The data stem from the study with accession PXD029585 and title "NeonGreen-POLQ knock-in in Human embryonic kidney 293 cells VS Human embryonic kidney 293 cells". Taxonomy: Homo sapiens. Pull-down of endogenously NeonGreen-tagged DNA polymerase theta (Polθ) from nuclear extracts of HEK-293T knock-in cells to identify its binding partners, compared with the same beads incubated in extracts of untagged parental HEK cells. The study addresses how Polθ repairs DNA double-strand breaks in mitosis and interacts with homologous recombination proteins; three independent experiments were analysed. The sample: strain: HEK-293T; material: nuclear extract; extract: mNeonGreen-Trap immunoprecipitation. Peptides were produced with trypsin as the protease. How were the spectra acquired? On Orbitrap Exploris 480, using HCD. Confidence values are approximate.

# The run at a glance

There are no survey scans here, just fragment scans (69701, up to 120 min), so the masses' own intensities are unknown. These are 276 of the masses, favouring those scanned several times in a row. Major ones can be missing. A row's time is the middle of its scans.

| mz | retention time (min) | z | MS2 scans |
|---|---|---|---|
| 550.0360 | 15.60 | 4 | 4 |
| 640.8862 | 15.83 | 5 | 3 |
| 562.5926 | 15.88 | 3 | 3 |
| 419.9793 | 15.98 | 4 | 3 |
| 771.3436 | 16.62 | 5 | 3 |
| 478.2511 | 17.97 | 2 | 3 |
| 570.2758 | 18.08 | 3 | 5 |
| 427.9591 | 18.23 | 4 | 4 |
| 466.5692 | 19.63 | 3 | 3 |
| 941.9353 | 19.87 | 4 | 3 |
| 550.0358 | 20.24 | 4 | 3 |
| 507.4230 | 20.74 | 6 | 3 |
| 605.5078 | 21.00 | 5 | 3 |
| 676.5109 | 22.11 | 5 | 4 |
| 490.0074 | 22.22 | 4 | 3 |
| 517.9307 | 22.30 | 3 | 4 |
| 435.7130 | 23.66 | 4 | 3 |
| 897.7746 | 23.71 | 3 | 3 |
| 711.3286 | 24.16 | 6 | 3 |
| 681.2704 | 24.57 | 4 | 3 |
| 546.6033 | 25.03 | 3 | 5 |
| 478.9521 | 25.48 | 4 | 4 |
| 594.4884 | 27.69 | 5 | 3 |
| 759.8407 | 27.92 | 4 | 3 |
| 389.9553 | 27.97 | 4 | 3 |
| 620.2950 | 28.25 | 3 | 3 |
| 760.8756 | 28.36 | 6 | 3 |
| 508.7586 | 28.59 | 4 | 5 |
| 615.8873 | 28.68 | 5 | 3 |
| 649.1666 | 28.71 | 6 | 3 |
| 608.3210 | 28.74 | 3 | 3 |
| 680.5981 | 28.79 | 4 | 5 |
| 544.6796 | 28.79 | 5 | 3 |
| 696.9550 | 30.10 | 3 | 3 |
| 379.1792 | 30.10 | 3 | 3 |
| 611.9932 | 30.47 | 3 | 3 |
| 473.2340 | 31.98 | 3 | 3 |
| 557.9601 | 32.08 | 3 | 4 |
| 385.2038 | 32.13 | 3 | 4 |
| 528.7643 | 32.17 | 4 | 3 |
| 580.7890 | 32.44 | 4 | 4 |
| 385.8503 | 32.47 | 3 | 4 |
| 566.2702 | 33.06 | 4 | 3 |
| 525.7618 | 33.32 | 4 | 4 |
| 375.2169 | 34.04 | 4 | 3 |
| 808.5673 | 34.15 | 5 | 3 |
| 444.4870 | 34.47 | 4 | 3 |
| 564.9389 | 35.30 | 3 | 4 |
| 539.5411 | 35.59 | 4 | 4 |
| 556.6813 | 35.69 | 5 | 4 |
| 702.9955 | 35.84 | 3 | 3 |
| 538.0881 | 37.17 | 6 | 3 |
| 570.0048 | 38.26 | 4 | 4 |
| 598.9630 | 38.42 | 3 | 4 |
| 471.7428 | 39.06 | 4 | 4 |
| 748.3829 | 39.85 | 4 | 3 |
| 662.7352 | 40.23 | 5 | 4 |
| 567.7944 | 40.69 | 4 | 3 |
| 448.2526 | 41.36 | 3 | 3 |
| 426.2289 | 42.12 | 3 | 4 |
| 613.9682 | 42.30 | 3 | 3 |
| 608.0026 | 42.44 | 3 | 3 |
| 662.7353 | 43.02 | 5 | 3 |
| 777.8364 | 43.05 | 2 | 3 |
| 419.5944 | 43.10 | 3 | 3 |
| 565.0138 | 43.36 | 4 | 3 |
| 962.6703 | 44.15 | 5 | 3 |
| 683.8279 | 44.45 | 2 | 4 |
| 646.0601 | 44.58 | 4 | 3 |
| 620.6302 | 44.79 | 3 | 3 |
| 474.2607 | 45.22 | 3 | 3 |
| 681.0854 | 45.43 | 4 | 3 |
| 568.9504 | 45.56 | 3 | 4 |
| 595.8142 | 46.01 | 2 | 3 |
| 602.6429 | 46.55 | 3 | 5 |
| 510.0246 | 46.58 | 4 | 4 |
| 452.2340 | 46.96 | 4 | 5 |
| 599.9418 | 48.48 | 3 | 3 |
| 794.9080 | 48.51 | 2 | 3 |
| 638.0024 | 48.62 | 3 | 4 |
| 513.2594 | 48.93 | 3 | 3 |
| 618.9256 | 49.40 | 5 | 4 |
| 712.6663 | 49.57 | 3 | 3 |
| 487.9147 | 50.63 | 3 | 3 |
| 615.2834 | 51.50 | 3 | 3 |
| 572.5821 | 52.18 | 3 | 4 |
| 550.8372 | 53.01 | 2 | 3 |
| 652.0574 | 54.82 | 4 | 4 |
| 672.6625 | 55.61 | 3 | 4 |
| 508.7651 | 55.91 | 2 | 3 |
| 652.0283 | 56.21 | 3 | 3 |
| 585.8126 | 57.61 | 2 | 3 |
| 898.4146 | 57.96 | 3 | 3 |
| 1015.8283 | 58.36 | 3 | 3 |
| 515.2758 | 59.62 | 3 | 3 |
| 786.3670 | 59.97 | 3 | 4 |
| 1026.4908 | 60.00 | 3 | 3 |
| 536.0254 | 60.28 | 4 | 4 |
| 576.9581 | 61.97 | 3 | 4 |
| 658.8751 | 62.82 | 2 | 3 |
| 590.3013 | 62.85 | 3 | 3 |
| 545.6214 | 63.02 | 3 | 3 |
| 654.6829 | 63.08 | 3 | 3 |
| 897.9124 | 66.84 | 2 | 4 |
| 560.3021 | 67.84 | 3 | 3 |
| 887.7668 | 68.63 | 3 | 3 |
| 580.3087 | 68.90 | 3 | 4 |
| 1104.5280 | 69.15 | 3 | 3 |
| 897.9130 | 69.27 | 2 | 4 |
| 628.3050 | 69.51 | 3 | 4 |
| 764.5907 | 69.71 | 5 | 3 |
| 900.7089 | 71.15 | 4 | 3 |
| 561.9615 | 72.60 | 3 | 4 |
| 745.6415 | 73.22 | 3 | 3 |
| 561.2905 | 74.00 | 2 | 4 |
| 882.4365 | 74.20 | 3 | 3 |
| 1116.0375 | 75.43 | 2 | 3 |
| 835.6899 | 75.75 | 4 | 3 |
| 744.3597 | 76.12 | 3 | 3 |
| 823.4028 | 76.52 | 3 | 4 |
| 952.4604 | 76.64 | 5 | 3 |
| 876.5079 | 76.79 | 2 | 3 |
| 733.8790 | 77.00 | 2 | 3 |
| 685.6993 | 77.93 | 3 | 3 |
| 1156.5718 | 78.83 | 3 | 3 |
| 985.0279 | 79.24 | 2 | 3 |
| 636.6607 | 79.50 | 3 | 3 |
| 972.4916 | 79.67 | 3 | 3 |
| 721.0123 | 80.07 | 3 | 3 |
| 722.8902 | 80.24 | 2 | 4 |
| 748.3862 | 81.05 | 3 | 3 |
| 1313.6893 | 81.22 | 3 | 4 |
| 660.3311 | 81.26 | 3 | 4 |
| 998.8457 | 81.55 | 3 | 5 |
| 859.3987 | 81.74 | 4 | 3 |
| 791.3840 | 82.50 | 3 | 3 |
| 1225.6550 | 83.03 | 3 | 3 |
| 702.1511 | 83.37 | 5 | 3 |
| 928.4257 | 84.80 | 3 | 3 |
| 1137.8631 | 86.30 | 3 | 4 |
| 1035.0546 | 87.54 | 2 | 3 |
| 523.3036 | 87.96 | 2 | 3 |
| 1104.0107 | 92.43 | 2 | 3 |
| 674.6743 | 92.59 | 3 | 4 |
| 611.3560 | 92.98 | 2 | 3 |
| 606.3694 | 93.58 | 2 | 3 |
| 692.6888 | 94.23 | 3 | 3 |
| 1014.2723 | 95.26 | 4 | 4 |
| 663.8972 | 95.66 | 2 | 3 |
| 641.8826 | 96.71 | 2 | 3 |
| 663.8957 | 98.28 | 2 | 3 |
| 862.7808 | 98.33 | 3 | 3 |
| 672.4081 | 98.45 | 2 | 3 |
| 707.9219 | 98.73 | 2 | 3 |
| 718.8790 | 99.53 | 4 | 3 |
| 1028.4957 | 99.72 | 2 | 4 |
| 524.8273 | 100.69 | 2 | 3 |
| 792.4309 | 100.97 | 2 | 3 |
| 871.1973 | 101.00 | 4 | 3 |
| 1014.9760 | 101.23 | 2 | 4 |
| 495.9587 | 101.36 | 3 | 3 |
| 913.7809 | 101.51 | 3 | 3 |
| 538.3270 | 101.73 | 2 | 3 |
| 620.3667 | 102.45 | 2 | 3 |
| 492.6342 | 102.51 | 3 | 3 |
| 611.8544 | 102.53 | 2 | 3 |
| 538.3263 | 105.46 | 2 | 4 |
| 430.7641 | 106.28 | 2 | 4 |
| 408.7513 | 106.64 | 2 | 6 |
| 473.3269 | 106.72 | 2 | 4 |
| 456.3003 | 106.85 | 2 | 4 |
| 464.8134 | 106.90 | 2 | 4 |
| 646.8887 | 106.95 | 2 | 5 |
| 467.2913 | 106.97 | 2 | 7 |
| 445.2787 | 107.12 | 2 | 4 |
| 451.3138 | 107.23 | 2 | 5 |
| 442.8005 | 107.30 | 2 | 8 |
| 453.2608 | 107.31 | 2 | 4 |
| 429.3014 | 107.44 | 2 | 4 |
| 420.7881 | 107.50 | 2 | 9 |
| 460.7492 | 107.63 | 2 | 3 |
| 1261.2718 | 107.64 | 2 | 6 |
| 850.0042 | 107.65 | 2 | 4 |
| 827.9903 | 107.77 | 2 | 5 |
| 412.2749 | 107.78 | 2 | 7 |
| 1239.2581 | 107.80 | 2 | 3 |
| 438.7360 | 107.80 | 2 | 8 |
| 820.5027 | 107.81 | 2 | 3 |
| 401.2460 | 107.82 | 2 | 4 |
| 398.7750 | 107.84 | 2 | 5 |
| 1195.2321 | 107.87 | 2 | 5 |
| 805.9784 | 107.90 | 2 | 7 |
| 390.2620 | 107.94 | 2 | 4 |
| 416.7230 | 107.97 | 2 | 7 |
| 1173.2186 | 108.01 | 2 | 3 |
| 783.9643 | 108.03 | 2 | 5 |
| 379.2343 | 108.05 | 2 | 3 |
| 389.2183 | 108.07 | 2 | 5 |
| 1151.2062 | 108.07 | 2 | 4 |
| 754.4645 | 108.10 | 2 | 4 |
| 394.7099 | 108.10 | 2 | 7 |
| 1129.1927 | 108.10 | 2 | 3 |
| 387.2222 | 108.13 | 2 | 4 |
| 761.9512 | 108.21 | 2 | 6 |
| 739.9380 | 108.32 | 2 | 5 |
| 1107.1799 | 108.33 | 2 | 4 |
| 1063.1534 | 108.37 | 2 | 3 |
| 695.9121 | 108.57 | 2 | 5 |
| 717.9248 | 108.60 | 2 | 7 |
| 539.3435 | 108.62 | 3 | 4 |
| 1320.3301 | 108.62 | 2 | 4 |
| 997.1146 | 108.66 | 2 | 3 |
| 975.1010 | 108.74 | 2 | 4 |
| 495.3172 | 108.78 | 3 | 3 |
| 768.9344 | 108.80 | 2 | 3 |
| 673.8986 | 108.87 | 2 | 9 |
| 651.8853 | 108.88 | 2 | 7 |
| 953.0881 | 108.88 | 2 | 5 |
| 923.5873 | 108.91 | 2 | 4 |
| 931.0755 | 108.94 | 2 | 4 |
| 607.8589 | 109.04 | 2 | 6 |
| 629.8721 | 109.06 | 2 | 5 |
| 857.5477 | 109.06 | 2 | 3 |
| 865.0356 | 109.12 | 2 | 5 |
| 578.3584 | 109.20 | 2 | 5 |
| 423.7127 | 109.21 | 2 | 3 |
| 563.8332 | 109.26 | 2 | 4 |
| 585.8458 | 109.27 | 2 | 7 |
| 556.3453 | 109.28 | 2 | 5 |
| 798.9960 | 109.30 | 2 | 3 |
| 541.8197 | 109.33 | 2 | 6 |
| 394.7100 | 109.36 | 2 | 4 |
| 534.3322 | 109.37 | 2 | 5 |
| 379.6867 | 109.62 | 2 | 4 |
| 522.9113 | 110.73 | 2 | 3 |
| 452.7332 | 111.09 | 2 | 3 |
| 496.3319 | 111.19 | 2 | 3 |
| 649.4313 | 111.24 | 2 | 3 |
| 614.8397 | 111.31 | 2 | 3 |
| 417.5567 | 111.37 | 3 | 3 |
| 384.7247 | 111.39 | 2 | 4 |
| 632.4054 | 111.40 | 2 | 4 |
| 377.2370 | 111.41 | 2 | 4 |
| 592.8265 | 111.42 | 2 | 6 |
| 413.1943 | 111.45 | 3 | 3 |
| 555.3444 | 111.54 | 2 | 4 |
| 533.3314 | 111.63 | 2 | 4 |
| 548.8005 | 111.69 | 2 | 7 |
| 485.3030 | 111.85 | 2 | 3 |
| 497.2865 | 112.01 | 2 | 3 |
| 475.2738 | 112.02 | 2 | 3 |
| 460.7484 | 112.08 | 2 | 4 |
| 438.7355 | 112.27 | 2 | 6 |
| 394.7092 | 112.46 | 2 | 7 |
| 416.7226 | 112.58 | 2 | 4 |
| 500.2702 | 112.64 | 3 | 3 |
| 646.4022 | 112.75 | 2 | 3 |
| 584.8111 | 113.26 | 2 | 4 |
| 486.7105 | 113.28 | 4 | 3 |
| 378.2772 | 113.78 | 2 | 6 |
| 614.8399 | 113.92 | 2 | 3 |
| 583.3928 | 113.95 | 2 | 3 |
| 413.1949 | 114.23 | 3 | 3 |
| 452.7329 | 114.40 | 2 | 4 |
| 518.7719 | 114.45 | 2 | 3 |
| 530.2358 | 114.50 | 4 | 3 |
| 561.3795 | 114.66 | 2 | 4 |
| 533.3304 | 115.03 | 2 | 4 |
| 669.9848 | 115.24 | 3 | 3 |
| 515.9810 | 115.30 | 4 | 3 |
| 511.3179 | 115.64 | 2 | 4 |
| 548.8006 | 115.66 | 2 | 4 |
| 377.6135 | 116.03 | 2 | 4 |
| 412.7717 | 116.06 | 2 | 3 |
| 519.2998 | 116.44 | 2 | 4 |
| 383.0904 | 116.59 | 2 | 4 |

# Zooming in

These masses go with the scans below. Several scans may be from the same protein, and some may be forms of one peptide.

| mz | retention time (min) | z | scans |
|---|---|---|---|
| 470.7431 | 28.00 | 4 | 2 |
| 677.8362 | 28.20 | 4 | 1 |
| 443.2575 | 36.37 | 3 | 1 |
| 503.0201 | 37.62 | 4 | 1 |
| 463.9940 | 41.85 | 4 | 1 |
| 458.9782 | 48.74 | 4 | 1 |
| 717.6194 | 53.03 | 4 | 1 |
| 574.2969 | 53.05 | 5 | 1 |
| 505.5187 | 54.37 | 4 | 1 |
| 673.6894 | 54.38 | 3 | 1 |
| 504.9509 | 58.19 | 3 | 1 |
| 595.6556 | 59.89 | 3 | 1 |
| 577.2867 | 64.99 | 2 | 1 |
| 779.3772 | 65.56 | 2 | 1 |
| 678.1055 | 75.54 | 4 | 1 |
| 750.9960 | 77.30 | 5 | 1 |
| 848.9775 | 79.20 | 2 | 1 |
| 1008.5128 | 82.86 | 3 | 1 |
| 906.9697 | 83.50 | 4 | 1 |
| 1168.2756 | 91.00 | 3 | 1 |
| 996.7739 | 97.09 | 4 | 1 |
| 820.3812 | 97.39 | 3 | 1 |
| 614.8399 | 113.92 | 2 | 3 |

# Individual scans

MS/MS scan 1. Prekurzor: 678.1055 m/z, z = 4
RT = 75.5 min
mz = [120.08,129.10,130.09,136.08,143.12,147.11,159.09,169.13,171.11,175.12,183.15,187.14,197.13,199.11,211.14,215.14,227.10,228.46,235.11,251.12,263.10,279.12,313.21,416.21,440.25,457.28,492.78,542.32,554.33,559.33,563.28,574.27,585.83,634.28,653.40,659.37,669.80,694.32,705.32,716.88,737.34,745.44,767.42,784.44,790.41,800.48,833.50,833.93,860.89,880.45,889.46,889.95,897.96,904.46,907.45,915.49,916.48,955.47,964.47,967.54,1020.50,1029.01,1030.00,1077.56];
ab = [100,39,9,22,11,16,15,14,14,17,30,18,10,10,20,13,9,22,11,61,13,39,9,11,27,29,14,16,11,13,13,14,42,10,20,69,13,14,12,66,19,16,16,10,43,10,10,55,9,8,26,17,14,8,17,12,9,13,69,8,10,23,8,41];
Best hit: KTLNPVFDQSFDFSVSLPEVQRR (secure, 99%)
Source protein: Extended synaptotagmin-2 (ESYT2, A0FGR8)
Fragment annotation: 120.08 imm(F), 169.13 internal PV-CO, 175.12 y_1, 183.15 internal LP-CO, 187.14 internal TL-CO, 197.13 internal PV, 199.11 internal PE-CO, 211.14 internal LP, 215.14 internal TL, 227.10 internal PE, 235.11 internal SF, 263.10 internal FD, 440.25 b_4-NH3, 457.28 b_4, 492.78 y_8 2+, 542.32 y_9 2+, 554.33 b_5, 585.83 y_10 2+, 653.40 b_6, 659.37 y_11 2+, 716.88 y_12 2+, 767.42 y_6-NH3, 784.44 y_6, 790.41 y_13 2+, 833.93 y_14 2+, 897.96 y_15 2+, 915.49 b_8, 955.47 y_16 2+, 967.54 y_8-NH3, 1020.50 y_17-NH3 2+, 1029.01 y_17 2+

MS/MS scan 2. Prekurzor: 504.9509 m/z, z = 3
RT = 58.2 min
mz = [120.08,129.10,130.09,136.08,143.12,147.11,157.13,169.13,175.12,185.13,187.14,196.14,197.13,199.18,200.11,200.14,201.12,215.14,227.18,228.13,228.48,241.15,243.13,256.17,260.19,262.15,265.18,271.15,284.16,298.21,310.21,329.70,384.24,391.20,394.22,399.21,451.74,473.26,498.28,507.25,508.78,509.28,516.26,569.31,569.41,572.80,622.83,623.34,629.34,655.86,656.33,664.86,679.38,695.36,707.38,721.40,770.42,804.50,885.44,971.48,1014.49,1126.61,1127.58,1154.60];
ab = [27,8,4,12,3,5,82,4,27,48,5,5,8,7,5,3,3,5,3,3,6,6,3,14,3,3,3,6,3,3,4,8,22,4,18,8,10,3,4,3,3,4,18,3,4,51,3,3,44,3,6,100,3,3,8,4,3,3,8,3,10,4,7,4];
Best hit: ALALLEDEERVVR (secure, 99%)
Source protein: Extended synaptotagmin-2 (ESYT2, A0FGR8)
Fragment annotation: 157.13 a_2, 175.12 y_1, 185.13 b_2, 199.18 internal LL-CO, 215.14 internal LE-CO, 227.18 internal LL, 243.13 internal LE, 256.17 b_3, 265.18 y_4 2+, 298.21 internal LAL, 329.70 y_5 2+, 394.22 y_6 2+, 451.74 y_7 2+, 507.25 y_8-H2O 2+, 516.26 y_8 2+, 572.80 y_9 2+, 629.34 y_10 2+, 655.86 y_11-H2O 2+, 664.86 y_11 2+, 721.40 y_12 2+, 770.42 y_6-NH3, 885.44 y_7-NH3, 1014.49 y_8-NH3

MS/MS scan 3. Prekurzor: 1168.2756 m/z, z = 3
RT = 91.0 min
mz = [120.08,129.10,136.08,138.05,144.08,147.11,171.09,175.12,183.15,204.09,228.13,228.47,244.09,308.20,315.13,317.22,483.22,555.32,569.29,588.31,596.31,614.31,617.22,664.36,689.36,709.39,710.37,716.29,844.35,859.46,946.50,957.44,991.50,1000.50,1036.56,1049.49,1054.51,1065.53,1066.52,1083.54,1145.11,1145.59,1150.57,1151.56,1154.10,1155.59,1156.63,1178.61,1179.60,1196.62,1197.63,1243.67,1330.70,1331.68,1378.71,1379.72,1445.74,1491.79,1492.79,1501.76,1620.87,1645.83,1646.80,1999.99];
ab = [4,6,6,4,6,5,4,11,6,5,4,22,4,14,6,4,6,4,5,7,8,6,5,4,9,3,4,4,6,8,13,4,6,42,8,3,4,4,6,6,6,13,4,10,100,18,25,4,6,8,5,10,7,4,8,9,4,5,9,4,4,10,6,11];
Best hit: unidentified

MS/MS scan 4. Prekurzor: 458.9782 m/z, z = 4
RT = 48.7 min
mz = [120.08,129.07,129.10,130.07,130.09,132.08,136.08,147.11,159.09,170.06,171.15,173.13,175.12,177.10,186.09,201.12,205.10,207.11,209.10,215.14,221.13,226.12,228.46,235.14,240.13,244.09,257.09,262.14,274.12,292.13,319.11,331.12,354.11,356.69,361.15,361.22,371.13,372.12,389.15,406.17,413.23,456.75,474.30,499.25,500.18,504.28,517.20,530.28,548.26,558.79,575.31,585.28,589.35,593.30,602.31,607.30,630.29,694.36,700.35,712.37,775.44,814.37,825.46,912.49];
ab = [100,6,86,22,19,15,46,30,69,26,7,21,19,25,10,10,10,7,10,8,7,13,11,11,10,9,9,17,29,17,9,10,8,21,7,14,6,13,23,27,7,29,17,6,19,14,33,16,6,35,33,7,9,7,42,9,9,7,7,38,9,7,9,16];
Best hit: WSDQLSGFSLHANKDK (secure, 99%)
Source protein: Zinc finger protein 518B (ZNF518B, Q9C0D4)
Fragment annotation: 120.08 imm(F), 129.10 y_1-H2O, 130.09 y_1-NH3, 147.11 y_1, 159.09 imm(W), 173.13 internal LS-CO, 177.10 internal GF-CO, 186.09 internal AN, 201.12 internal LS, 205.10 internal GF, 209.10 internal HA, 244.09 internal DQ, 262.14 y_2, 274.12 b_2, 292.13 internal SGF, 331.12 internal SDQ, 356.69 y_6 2+, 361.15 a_3, 371.13 b_3-H2O, 389.15 b_3, 413.23 y_7 2+, 456.75 y_8 2+, 500.18 b_4-NH3, 504.28 y_4, 517.20 b_4, 530.28 y_9 2+, 558.79 y_10 2+, 575.31 y_5, 593.30 y_11-H2O 2+, 602.31 y_11 2+, 694.36 y_6-H2O, 712.37 y_6, 825.46 y_7, 912.49 y_8

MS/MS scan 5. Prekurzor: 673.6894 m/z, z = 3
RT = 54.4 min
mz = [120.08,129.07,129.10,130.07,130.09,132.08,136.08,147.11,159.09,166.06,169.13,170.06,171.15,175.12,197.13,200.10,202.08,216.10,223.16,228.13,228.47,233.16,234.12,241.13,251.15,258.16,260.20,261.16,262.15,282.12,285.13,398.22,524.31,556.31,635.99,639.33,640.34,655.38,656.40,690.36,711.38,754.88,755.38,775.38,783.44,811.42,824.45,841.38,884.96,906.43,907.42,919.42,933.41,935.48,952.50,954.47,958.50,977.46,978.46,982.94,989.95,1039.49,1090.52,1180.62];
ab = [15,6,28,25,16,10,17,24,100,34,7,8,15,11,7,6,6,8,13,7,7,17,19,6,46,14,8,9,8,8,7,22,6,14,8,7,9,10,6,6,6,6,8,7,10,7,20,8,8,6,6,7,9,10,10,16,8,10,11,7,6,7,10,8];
Best hit: IHFIEAQDLQGKDTYLK (secure, 99%)
Source protein: Extended synaptotagmin-2 (ESYT2, A0FGR8)
Fragment annotation: 120.08 imm(F), 129.10 y_1-H2O, 130.09 y_1-NH3, 136.08 imm(Y), 147.11 y_1, 223.16 a_2, 251.15 b_2, 260.20 y_2, 398.22 b_3, 524.31 y_4, 635.99 y_16 3+, 639.33 y_5, 640.34 b_5, 690.36 y_12 2+, 711.38 b_6, 754.88 y_13 2+, 755.38 y_13 2+ M+1, 811.42 y_14 2+, 824.45 y_7, 884.96 y_15 2+, 935.48 y_8-NH3, 952.50 y_8, 954.47 b_8, 1180.62 y_10

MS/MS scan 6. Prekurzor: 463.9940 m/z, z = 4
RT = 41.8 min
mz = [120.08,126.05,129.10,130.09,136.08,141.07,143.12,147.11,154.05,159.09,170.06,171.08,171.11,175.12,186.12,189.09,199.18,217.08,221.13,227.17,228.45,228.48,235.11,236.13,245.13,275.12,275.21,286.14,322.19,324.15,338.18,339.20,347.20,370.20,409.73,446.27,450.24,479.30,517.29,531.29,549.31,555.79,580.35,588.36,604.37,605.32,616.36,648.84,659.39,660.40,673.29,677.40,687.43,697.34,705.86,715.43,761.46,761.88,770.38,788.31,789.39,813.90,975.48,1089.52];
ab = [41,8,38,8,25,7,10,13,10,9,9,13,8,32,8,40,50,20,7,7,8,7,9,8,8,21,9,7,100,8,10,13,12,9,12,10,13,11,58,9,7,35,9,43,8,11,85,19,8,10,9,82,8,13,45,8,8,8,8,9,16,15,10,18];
Best hit: LISENSVYEKRPDFR (secure, 99%)
Source protein: Chromatin assembly factor 1 subunit A (CHAF1A, Q13111)
Fragment annotation: 120.08 imm(F), 136.08 imm(Y), 175.12 y_1, 199.18 a_2, 227.17 b_2, 322.19 y_2, 409.73 y_6 2+, 555.79 y_8 2+, 605.32 y_9 2+, 648.84 y_10 2+, 697.34 y_11-NH3 2+, 705.86 y_11 2+, 770.38 y_12 2+, 813.90 y_13 2+
Likely co-fragmented peptide: RFVNVVPTFGKK (3+, m/z 464.61): 147.11 y_1, 275.21 y_2, 479.30 y_4, 517.29 b_4, 580.35 y_5, 616.36 b_5, 677.40 y_6, 715.43 b_6

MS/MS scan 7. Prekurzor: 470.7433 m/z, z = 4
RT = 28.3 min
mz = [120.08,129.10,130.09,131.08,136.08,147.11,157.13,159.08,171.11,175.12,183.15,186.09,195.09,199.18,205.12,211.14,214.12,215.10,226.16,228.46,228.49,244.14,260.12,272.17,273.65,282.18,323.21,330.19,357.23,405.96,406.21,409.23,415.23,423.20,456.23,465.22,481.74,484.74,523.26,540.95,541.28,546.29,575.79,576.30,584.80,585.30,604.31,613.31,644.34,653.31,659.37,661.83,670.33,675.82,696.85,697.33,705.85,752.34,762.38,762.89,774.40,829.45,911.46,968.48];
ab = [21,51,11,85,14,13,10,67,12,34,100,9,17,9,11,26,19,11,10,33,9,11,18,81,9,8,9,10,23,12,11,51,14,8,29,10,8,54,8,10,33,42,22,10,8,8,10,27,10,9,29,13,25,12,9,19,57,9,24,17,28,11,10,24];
Best hit: unassigned

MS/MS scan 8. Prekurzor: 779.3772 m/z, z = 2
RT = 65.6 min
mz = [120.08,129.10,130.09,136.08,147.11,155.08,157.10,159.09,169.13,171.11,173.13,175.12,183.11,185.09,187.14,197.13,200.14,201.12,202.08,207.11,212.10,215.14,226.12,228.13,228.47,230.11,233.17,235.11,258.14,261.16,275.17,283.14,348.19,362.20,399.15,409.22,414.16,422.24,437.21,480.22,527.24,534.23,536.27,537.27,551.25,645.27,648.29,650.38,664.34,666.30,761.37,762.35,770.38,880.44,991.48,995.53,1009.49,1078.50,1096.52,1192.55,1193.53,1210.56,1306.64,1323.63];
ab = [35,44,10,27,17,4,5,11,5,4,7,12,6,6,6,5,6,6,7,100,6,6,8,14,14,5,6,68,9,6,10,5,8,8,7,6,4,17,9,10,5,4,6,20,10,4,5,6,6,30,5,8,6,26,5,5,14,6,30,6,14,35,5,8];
Best hit: SFINSETIEDFQK (secure, 99%)
Source protein: Zinc finger protein 518B (ZNF518B, Q9C0D4)
Fragment annotation: 120.08 imm(F), 129.10 y_1-H2O, 130.09 y_1-NH3, 147.11 y_1, 187.14 internal TI-CO, 197.13 internal TI-H2O, 200.14 internal IN-CO, 202.08 internal NS, 207.11 a_2, 215.14 internal TI, 228.13 internal IN, 233.17 internal FI-CO, 235.11 b_2, 258.14 y_2-NH3, 261.16 internal FI, 275.17 y_2, 348.19 b_3, 422.24 y_3, 537.27 y_4, 648.29 y_5-H2O, 666.30 y_5, 770.38 precursor-H2O 2+, 880.44 y_7, 991.48 y_8-H2O, 1009.49 y_8, 1078.50 y_9-H2O, 1096.52 y_9, 1192.55 y_10-H2O, 1193.53 y_10-NH3, 1210.56 y_10, 1323.63 y_11

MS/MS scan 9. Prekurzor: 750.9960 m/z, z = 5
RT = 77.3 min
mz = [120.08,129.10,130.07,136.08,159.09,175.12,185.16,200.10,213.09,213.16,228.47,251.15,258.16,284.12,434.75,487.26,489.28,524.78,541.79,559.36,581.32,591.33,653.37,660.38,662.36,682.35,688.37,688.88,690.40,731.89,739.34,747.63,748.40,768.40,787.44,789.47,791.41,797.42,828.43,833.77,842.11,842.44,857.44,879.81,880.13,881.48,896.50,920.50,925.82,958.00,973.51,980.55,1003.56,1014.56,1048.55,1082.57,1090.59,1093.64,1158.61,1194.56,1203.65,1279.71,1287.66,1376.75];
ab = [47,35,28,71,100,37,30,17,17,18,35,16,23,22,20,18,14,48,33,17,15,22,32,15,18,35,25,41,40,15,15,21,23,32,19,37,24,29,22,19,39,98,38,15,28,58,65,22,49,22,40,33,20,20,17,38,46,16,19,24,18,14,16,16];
Best hit: KLHVGDFVWVAQETNPRDPANPGELVLDHIVER (probable, 90%)
Source protein: Structure-specific endonuclease subunit MUS81 (MUS81, Q96NY9)
Fragment annotation: 120.08 imm(F), 159.09 imm(W), 175.12 y_1, 284.12 internal DPA, 541.79 b_9 2+, 591.33 b_10 2+, 653.37 y_5, 682.35 b_12-NH3 2+, 688.88 y_12 2+, 768.40 y_6, 797.42 b_7, 833.77 y_22 3+, 857.44 y_23 3+, 881.48 y_7, 896.50 b_8, 980.55 y_8, 1082.57 b_9, 1093.64 y_9, 1279.71 y_11, 1376.75 y_12

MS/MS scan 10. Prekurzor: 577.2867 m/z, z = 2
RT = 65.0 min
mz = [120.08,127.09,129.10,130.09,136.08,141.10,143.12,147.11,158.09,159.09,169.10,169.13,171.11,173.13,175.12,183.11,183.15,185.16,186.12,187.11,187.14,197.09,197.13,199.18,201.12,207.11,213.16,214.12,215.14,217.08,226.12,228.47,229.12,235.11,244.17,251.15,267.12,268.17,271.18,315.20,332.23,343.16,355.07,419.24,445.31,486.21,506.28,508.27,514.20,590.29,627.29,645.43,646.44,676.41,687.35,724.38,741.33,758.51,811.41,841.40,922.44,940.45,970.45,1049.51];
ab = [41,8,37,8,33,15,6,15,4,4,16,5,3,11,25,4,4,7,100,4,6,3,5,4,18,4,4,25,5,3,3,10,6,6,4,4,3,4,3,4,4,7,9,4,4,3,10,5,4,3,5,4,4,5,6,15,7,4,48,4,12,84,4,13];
Best hit: NVESFASMLR (secure, 99%)
Source protein: Small ribosomal subunit protein bS1m (MRPS28, Q9Y2Q9)
Fragment annotation: 120.08 imm(F), 158.09 y_1-NH3, 175.12 y_1, 186.12 a_2, 197.09 b_2-NH3, 201.12 internal VE-CO, 207.11 internal SF-CO, 214.12 b_2, 217.08 internal ES, 229.12 internal VE, 235.11 internal SF, 271.18 y_2-NH3, 343.16 b_3, 419.24 y_3, 506.28 y_4, 724.38 y_6, 811.41 y_7, 922.44 y_8-H2O, 940.45 y_8
Likely co-fragmented peptide: DFNHINVELSLLGKK (3+, m/z 576.32): 147.11 y_1, 332.23 y_3, 445.31 y_4, 627.29 b_5, 645.43 y_6, 741.33 b_6, 758.51 y_7

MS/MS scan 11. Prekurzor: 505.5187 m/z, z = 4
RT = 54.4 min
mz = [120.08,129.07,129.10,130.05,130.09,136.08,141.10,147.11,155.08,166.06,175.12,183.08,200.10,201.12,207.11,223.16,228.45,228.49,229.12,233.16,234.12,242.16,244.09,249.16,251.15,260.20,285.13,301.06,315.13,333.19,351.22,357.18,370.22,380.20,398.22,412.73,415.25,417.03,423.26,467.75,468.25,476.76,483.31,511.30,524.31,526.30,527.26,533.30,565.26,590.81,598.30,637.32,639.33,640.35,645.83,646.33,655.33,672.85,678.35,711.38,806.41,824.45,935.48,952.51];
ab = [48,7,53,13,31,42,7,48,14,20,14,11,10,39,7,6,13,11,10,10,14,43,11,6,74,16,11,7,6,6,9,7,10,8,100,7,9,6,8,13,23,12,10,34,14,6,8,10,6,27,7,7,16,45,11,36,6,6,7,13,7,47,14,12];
Same neutral mass as scan 5, in a different charge state and at about the same time. Recurring here: scan 5's b_5, b_6, y_1, y_2, y_4, y_5, y_7 and y_8.
Best hit: IHFIEAQDLQGKDTYLK (secure, 99%)
Source protein: Extended synaptotagmin-2 (ESYT2, A0FGR8)
Fragment annotation: 120.08 imm(F), 129.10 y_1-H2O, 130.09 y_1-NH3, 136.08 imm(Y), 147.11 y_1, 200.10 internal AQ, 201.12 internal DL-CO, 223.16 a_2, 229.12 internal DL, 244.09 internal QD, 251.15 b_2, 260.20 y_2, 285.13 internal HF, 315.13 internal AQD, 357.18 internal QDL, 370.22 a_3, 380.20 b_3-H2O, 398.22 b_3, 412.73 y_7 2+, 423.26 y_3, 467.75 y_8-H2O 2+, 468.25 y_8-NH3 2+, 476.76 y_8 2+, 483.31 a_4, 511.30 b_4, 524.31 y_4, 527.26 internal HFIE, 533.30 y_9 2+, 590.81 y_10 2+, 639.33 y_5, 640.35 b_5, 645.83 y_11-H2O 2+, 646.33 y_11-NH3 2+, 711.38 b_6, 824.45 y_7, 935.48 y_8-NH3, 952.51 y_8

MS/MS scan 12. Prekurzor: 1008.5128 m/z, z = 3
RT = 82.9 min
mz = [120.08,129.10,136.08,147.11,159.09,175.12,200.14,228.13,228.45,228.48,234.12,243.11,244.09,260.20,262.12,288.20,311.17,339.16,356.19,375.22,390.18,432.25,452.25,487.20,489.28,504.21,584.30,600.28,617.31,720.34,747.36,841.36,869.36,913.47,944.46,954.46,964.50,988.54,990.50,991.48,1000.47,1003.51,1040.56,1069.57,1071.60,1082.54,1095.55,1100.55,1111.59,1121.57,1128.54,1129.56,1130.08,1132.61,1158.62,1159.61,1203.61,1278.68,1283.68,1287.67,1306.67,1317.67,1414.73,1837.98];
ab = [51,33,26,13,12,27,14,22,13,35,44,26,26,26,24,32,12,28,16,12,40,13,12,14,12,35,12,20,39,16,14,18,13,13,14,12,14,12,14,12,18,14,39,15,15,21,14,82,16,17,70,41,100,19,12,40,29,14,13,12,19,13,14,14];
Best hit: unidentified

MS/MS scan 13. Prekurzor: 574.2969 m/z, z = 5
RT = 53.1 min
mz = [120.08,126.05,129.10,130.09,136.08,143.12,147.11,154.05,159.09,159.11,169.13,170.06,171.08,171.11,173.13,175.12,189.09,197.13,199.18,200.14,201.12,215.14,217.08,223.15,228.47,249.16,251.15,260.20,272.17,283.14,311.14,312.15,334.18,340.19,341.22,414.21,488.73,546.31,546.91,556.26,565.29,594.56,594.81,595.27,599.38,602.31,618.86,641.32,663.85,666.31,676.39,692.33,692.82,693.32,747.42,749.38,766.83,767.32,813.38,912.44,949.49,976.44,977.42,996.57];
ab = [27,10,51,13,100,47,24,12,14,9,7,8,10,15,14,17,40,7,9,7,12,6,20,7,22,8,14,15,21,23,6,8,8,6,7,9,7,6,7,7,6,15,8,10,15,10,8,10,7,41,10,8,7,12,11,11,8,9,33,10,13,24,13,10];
Best hit: SEYLHINITGEDRSQQPGDKPLELK (probable, 90%)
Source protein: Zinc finger protein 518B (ZNF518B, Q9C0D4)
Fragment annotation: 129.10 y_1-H2O, 130.09 y_1-NH3, 136.08 imm(Y), 147.11 y_1, 189.09 a_2, 217.08 b_2, 260.20 y_2, 340.19 internal PLE, 341.22 internal INI, 414.21 internal YLH, 599.38 y_5, 949.49 y_17 2+, 996.57 y_9

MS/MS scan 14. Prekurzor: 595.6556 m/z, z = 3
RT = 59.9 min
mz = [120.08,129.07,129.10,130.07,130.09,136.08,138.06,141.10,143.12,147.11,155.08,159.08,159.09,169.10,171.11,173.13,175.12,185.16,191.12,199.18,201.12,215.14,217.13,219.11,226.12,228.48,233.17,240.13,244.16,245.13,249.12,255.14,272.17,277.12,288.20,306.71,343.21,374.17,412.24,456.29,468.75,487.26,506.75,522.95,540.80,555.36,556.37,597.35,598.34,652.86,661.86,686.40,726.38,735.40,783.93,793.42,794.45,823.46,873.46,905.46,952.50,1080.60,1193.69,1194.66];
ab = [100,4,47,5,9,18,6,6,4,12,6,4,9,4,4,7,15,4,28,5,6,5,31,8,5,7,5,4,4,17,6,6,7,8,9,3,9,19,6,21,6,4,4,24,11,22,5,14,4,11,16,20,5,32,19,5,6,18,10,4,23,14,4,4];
Best hit: FAPFEIKEHMVLAPR (secure, 99%)
Source protein: Chromatin assembly factor 1 subunit A (CHAF1A, Q13111)
Fragment annotation: 120.08 imm(F), 141.10 internal AP-CO, 169.10 internal AP, 175.12 y_1, 191.12 a_2, 217.13 internal PF-CO, 219.11 b_2, 245.13 internal PF, 249.12 internal FE-CO, 255.14 y_2-NH3, 272.17 y_2, 277.12 internal FE, 343.21 y_3, 374.17 internal PFE, 412.24 y_7 2+, 456.29 y_4, 487.26 internal PFEI, 522.95 y_13 3+, 540.80 y_9 2+, 555.36 y_5, 597.35 y_10 2+, 652.86 y_11-H2O 2+, 661.86 y_11 2+, 686.40 y_6, 735.40 y_12 2+, 783.93 y_13 2+, 823.46 y_7, 952.50 y_8, 1080.60 y_9, 1193.69 y_10

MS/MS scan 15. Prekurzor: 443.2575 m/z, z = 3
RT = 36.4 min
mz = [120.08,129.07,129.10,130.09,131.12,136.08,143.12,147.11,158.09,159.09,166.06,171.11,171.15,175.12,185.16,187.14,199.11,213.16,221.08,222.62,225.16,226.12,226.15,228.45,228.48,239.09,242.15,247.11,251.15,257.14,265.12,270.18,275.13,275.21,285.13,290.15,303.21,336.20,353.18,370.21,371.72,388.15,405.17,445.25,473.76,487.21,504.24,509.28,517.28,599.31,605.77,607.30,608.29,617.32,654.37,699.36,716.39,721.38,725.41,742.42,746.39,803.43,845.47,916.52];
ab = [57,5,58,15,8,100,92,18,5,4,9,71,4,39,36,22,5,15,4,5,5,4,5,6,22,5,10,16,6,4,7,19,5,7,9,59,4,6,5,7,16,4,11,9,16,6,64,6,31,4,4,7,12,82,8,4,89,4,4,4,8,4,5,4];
Best hit: LQQLVENIDKK (probable, 90%)
Source protein: Sal-like protein 1 (SALL1, Q9NSC2) (or a close relative)
Fragment annotation: 129.10 y_1-H2O, 130.09 y_1-NH3, 147.11 y_1, 242.15 b_2, 275.21 y_2, 353.18 b_3-NH3, 370.21 b_3, 746.39 y_6, 845.47 y_7

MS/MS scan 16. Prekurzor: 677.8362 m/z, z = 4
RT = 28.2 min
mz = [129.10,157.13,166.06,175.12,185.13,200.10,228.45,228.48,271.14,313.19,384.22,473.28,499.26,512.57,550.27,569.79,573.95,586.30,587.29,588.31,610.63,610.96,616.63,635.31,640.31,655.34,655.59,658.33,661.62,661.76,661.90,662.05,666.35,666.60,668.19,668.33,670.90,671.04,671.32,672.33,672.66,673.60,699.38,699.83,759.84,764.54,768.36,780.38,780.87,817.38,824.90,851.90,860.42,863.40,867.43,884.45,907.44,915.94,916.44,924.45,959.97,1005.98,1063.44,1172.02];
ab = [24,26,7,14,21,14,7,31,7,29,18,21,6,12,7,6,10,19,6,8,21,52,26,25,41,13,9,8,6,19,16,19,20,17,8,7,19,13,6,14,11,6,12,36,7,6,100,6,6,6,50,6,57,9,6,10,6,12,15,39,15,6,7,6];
Best hit: KQEDNQTEEHKAVSTVGQISSQHK (uncertain, 60%)
Source protein: Zinc finger protein 518B (ZNF518B, Q9C0D4), if the peptide is right
Fragment annotation: 129.10 y_1-H2O, 499.26 y_4, 586.30 y_5, 699.38 y_6, 863.40 b_15 2+, 867.43 y_8-NH3, 884.45 y_8, 924.45 y_17-NH3 2+
Likely co-fragmented peptide: LAQALHEMREQHDAQVR (3+, m/z 678.01): 175.12 y_1, 185.13 b_2, 313.19 b_3, 384.22 b_4, 473.28 y_4, 588.31 y_5

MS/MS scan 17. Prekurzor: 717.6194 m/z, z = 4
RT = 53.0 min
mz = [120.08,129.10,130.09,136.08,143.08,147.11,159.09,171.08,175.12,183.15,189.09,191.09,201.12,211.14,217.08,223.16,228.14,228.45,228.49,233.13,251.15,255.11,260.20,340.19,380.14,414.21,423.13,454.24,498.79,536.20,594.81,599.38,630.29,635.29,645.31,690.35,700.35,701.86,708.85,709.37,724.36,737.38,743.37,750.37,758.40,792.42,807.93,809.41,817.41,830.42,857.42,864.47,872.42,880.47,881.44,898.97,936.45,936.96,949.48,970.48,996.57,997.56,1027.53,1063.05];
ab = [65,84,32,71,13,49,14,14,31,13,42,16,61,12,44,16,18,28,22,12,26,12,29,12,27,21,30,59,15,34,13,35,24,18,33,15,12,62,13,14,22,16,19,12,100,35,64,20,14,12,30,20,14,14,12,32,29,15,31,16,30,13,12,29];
The same neutral mass as scan 13, at another charge and at about the same time. Shared peaks include that scan's b_2, y_1, y_2, y_5, y_9 and y_17 2+.
Best hit: SEYLHINITGEDRSQQPGDKPLELK (secure, 99%)
Source protein: Zinc finger protein 518B (ZNF518B, Q9C0D4)
Fragment annotation: 129.10 y_1-H2O, 130.09 y_1-NH3, 136.08 imm(Y), 147.11 y_1, 189.09 a_2, 217.08 b_2, 260.20 y_2, 340.19 internal PLE, 380.14 b_3, 414.21 internal YLH, 498.79 y_9 2+, 599.38 y_5, 630.29 b_5, 743.37 b_6, 792.42 y_21 3+, 857.42 b_7, 872.42 b_15 2+, 898.97 y_16 2+, 936.45 b_16 2+, 949.48 y_17 2+, 996.57 y_9, 1063.05 y_19 2+

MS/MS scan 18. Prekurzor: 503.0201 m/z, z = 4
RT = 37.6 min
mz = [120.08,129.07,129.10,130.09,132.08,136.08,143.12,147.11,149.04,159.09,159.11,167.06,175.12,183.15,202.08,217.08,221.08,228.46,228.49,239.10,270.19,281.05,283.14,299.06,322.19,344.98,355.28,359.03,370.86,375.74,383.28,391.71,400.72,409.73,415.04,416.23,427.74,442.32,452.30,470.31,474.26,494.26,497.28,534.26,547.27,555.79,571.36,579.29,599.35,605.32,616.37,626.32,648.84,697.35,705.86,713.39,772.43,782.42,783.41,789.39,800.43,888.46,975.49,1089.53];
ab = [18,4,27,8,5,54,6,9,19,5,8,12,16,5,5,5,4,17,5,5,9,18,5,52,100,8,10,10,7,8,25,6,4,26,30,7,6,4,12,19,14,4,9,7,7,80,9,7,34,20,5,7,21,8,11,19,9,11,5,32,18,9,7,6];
Compared with scan 6, this peptide measures about 156.10 Da heavier. Shared peaks include that scan's y_1, y_2, y_6 2+, y_8 2+, y_9 2+, y_10 2+ and y_11 2+. Shifted by that mass: scan 6's b_2 to 383.28 (b_3 here).
Best hit: RLISENSVYEKRPDFR (secure, 99%)
Source protein: Chromatin assembly factor 1 subunit A (CHAF1A, Q13111)
Fragment annotation: 120.08 imm(F), 136.08 imm(Y), 175.12 y_1, 202.08 internal NS, 217.08 internal SE, 270.19 b_2, 322.19 y_2, 355.28 a_3, 370.86 y_8 3+, 383.28 b_3, 391.71 b_7-H2O 2+, 400.72 b_7 2+, 409.73 y_6 2+, 452.30 b_4-H2O, 470.31 b_4, 474.26 y_7 2+, 497.28 internal KRPD, 534.26 y_4, 547.27 y_8-NH3 2+, 555.79 y_8 2+, 599.35 b_5, 605.32 y_9 2+, 648.84 y_10 2+, 697.35 y_11-NH3 2+, 705.86 y_11 2+, 713.39 b_6, 772.43 a_7, 782.42 b_7-H2O, 800.43 b_7

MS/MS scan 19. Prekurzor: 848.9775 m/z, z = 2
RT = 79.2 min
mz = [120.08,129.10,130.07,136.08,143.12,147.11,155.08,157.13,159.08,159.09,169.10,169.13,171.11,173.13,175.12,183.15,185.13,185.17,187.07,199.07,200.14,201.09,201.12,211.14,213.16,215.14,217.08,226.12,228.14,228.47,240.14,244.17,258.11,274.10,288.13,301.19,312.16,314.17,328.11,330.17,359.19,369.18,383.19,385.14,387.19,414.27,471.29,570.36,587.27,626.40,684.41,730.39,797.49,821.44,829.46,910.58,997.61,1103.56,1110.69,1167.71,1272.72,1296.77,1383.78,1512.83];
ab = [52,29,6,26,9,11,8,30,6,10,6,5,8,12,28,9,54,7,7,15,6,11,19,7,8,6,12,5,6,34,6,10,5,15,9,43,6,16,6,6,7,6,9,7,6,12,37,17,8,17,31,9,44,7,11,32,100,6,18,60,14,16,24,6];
Best hit: LAESEGLSLLNVGIGPK (secure, 99%)
Source protein: Structure-specific endonuclease subunit MUS81 (MUS81, Q96NY9)
Fragment annotation: 129.10 y_1-H2O, 143.12 internal GL-CO, 147.11 y_1, 155.08 internal GP, 157.13 a_2, 159.08 internal EG-CO, 171.11 internal GL, 173.13 internal LS-CO, 185.13 b_2, 187.07 internal EG, 199.07 internal ES-H2O, 200.14 internal LN-CO, 201.09 internal AE, 201.12 internal LS, 217.08 internal ES, 228.14 internal LN, 244.17 y_2, 274.10 internal SEG, 301.19 y_3, 314.17 b_3, 383.19 b_4-H2O, 387.19 internal SEGL, 414.27 y_4, 471.29 y_5, 570.36 y_6, 587.27 b_6, 684.41 y_7, 797.49 y_8, 910.58 y_9, 997.61 y_10, 1110.69 y_11, 1167.71 y_12, 1296.77 y_13, 1383.78 y_14, 1512.83 y_15

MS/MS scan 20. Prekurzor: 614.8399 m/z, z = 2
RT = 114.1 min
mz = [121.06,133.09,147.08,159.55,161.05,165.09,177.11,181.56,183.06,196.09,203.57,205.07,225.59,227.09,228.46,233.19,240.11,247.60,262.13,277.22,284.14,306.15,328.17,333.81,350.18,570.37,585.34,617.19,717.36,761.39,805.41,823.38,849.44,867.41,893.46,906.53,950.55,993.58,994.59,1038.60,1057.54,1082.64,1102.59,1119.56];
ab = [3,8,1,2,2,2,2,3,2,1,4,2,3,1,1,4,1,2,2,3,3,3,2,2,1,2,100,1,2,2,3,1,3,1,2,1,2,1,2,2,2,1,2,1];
Best hit: not identified

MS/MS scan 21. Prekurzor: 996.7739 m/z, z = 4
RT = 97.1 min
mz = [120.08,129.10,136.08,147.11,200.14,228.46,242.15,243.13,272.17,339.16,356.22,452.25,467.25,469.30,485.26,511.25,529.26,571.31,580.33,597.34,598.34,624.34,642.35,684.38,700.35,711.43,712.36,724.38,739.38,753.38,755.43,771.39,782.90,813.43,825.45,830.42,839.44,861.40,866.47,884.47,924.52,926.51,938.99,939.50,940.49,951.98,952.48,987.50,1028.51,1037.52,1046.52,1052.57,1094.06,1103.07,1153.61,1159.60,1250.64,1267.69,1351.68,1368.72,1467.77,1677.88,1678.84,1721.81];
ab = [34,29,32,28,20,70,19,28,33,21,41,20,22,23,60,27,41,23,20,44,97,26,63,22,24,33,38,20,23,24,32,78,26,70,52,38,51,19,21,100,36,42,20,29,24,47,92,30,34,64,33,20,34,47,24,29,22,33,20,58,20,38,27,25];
Best hit: VYLVEEHGSVHNLSLPESTLLQAVTNTQVIDGFFVK (probable, 90%)
Source protein: Structure-specific endonuclease subunit MUS81 (MUS81, Q96NY9)
Fragment annotation: 120.08 imm(F), 129.10 y_1-H2O, 136.08 imm(Y), 147.11 y_1, 242.15 internal LQ, 597.34 y_5, 712.36 y_6, 739.38 b_13 2+, 782.90 b_14 2+, 825.45 y_7, 830.42 b_15-H2O 2+, 839.44 b_15 2+, 924.52 y_8, 952.48 b_17 2+, 987.50 b_18-NH3 2+, 1037.52 b_19-H2O 2+, 1046.52 b_19 2+, 1052.57 y_9, 1094.06 b_20-H2O 2+, 1103.07 b_20 2+, 1153.61 y_10, 1159.60 b_21 2+, 1250.64 y_11-NH3, 1267.69 y_11, 1351.68 y_12-NH3, 1368.72 y_12, 1467.77 y_13, 1677.88 b_15

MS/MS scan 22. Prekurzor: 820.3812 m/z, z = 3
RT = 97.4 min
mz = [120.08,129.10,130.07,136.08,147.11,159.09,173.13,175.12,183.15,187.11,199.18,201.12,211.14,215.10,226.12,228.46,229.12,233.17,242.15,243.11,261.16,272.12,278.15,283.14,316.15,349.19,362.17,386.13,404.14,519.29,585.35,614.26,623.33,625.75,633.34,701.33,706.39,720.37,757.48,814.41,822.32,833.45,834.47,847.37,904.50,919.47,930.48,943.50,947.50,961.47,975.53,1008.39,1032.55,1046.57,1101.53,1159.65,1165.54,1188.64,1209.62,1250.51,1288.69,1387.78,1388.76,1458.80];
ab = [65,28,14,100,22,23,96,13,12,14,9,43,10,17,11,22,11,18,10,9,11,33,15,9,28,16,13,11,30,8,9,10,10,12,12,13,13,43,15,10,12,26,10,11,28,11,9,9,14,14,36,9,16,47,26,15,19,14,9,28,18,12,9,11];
Best hit: SGSGDPSSFWNQYAAALSNGLAMK (secure, 99%)
Source protein: Sal-like protein 1 (SALL1, Q9NSC2)
Fragment annotation: 120.08 imm(F), 129.10 y_1-H2O, 136.08 imm(Y), 147.11 y_1, 159.09 imm(W), 242.15 internal GLA, 243.11 internal NQ, 272.12 internal PSS, 278.15 y_2, 349.19 y_3, 386.13 b_5-H2O, 404.14 b_5, 519.29 y_5, 633.34 y_6, 720.37 y_7, 822.32 b_9, 833.45 y_8, 904.50 y_9, 975.53 y_10, 1046.57 y_11, 1209.62 y_12, 1250.51 b_12
Likely co-fragmented peptide: TVDLQDAEEAVELVQYAYFKK (3+, m/z 820.42): 201.12 b_2, 316.15 b_3, 947.50 y_7, 1159.65 y_9, 1288.69 y_10, 1458.80 y_12

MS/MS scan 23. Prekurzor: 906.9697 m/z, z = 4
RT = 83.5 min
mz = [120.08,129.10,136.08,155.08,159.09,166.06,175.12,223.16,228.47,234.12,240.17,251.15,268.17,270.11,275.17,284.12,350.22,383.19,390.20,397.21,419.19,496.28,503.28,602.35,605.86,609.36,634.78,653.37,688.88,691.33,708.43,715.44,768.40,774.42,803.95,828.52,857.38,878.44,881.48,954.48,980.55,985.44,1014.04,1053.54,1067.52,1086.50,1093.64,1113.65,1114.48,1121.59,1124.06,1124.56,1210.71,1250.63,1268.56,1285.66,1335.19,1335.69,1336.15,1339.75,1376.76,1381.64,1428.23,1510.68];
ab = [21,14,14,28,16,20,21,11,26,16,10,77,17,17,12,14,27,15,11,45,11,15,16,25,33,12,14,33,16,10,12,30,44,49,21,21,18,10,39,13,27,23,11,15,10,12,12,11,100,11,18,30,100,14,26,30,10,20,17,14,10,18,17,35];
Best hit: LHVGDFVWVAQETNPRDPANPGELVLDHIVER selected as M+2 (probable, 90%)
Source protein: Structure-specific endonuclease subunit MUS81 (MUS81, Q96NY9)
Fragment annotation: 120.08 imm(F), 159.09 imm(W), 175.12 y_1, 223.16 a_2, 251.15 b_2, 284.12 internal DPA, 350.22 b_3, 397.21 internal PGEL, 419.19 internal VGDF, 496.28 internal PGELV, 609.36 internal PGELVL, 653.37 y_5, 688.88 y_12 2+, 768.40 b_7, 881.48 y_7, 954.48 b_8, 980.55 y_8, 1014.04 y_18 2+, 1093.64 y_9, 1121.59 y_20 2+, 1124.06 b_20 2+, 1124.56 b_20 2+ M+1, 1285.66 y_23 2+, 1335.19 y_24 2+, 1335.69 y_24 2+ M+1, 1376.76 y_12, 1428.23 b_26 2+

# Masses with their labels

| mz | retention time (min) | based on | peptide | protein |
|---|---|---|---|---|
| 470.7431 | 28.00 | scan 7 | unknown | - |
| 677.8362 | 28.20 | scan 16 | KQEDNQTEEHKAVSTVGQISSQHK (uncertain) | ZNF518B, if the peptide is right |
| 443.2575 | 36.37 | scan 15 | LQQLVENIDKK | SALL1 (or a close relative) |
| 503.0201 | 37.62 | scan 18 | RLISENSVYEKRPDFR | CHAF1A |
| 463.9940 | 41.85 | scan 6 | LISENSVYEKRPDFR | CHAF1A |
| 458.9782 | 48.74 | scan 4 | WSDQLSGFSLHANKDK | ZNF518B |
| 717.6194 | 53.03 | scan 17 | SEYLHINITGEDRSQQPGDKPLELK | ZNF518B |
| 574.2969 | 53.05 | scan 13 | SEYLHINITGEDRSQQPGDKPLELK | ZNF518B |
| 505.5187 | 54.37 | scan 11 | IHFIEAQDLQGKDTYLK | ESYT2 |
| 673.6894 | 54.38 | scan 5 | IHFIEAQDLQGKDTYLK | ESYT2 |
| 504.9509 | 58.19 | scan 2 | ALALLEDEERVVR | ESYT2 |
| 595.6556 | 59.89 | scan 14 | FAPFEIKEHMVLAPR | CHAF1A |
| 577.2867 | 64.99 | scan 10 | NVESFASMLR | MRPS28 |
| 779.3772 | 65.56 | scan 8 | SFINSETIEDFQK | ZNF518B |
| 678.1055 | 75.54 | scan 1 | KTLNPVFDQSFDFSVSLPEVQRR | ESYT2 |
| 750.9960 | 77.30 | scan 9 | KLHVGDFVWVAQETNPRDPANPGELVLDHIVER | MUS81 |
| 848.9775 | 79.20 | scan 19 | LAESEGLSLLNVGIGPK | MUS81 |
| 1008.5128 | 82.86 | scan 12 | unknown | - |
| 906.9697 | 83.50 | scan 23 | LHVGDFVWVAQETNPRDPANPGELVLDHIVER selected as M+2 | MUS81 |
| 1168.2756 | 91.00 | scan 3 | unknown | - |
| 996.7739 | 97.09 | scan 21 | VYLVEEHGSVHNLSLPESTLLQAVTNTQVIDGFFVK | MUS81 |
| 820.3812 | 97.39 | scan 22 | SGSGDPSSFWNQYAAALSNGLAMK | SALL1 |
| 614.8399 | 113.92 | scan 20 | unknown | - |

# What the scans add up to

- Scans 1, 2, 5 and 11: 3 peptides of Extended synaptotagmin-2 (ESYT2, A0FGR8). These scans cover residues 163-175, 389-405 and 846-868 of its 921 residues.
- Scans 4, 8, 13 and 17: 3 peptides of Zinc finger protein 518B (ZNF518B, Q9C0D4). These scans cover residues 256-271, 453-465 and 595-619 of its 1074 residues. Scan 16 may belong here too.
- Scans 6, 14 and 18: 3 peptides of Chromatin assembly factor 1 subunit A (CHAF1A, Q13111). These scans cover residues 468-482 and 800-815 of its 956 residues.
- Scans 9, 19, 21 and 23: 4 peptides of Structure-specific endonuclease subunit MUS81 (MUS81, Q96NY9). These scans cover residues 216-232, 302-334 and 365-400 of its 551 residues.
- Scans 15 and 22: 2 peptides of Sal-like protein 1 (SALL1, Q9NSC2). These scans cover residues 691-701 and 1225-1248 of its 1324 residues. 1 of the peptides could also come from a close relative.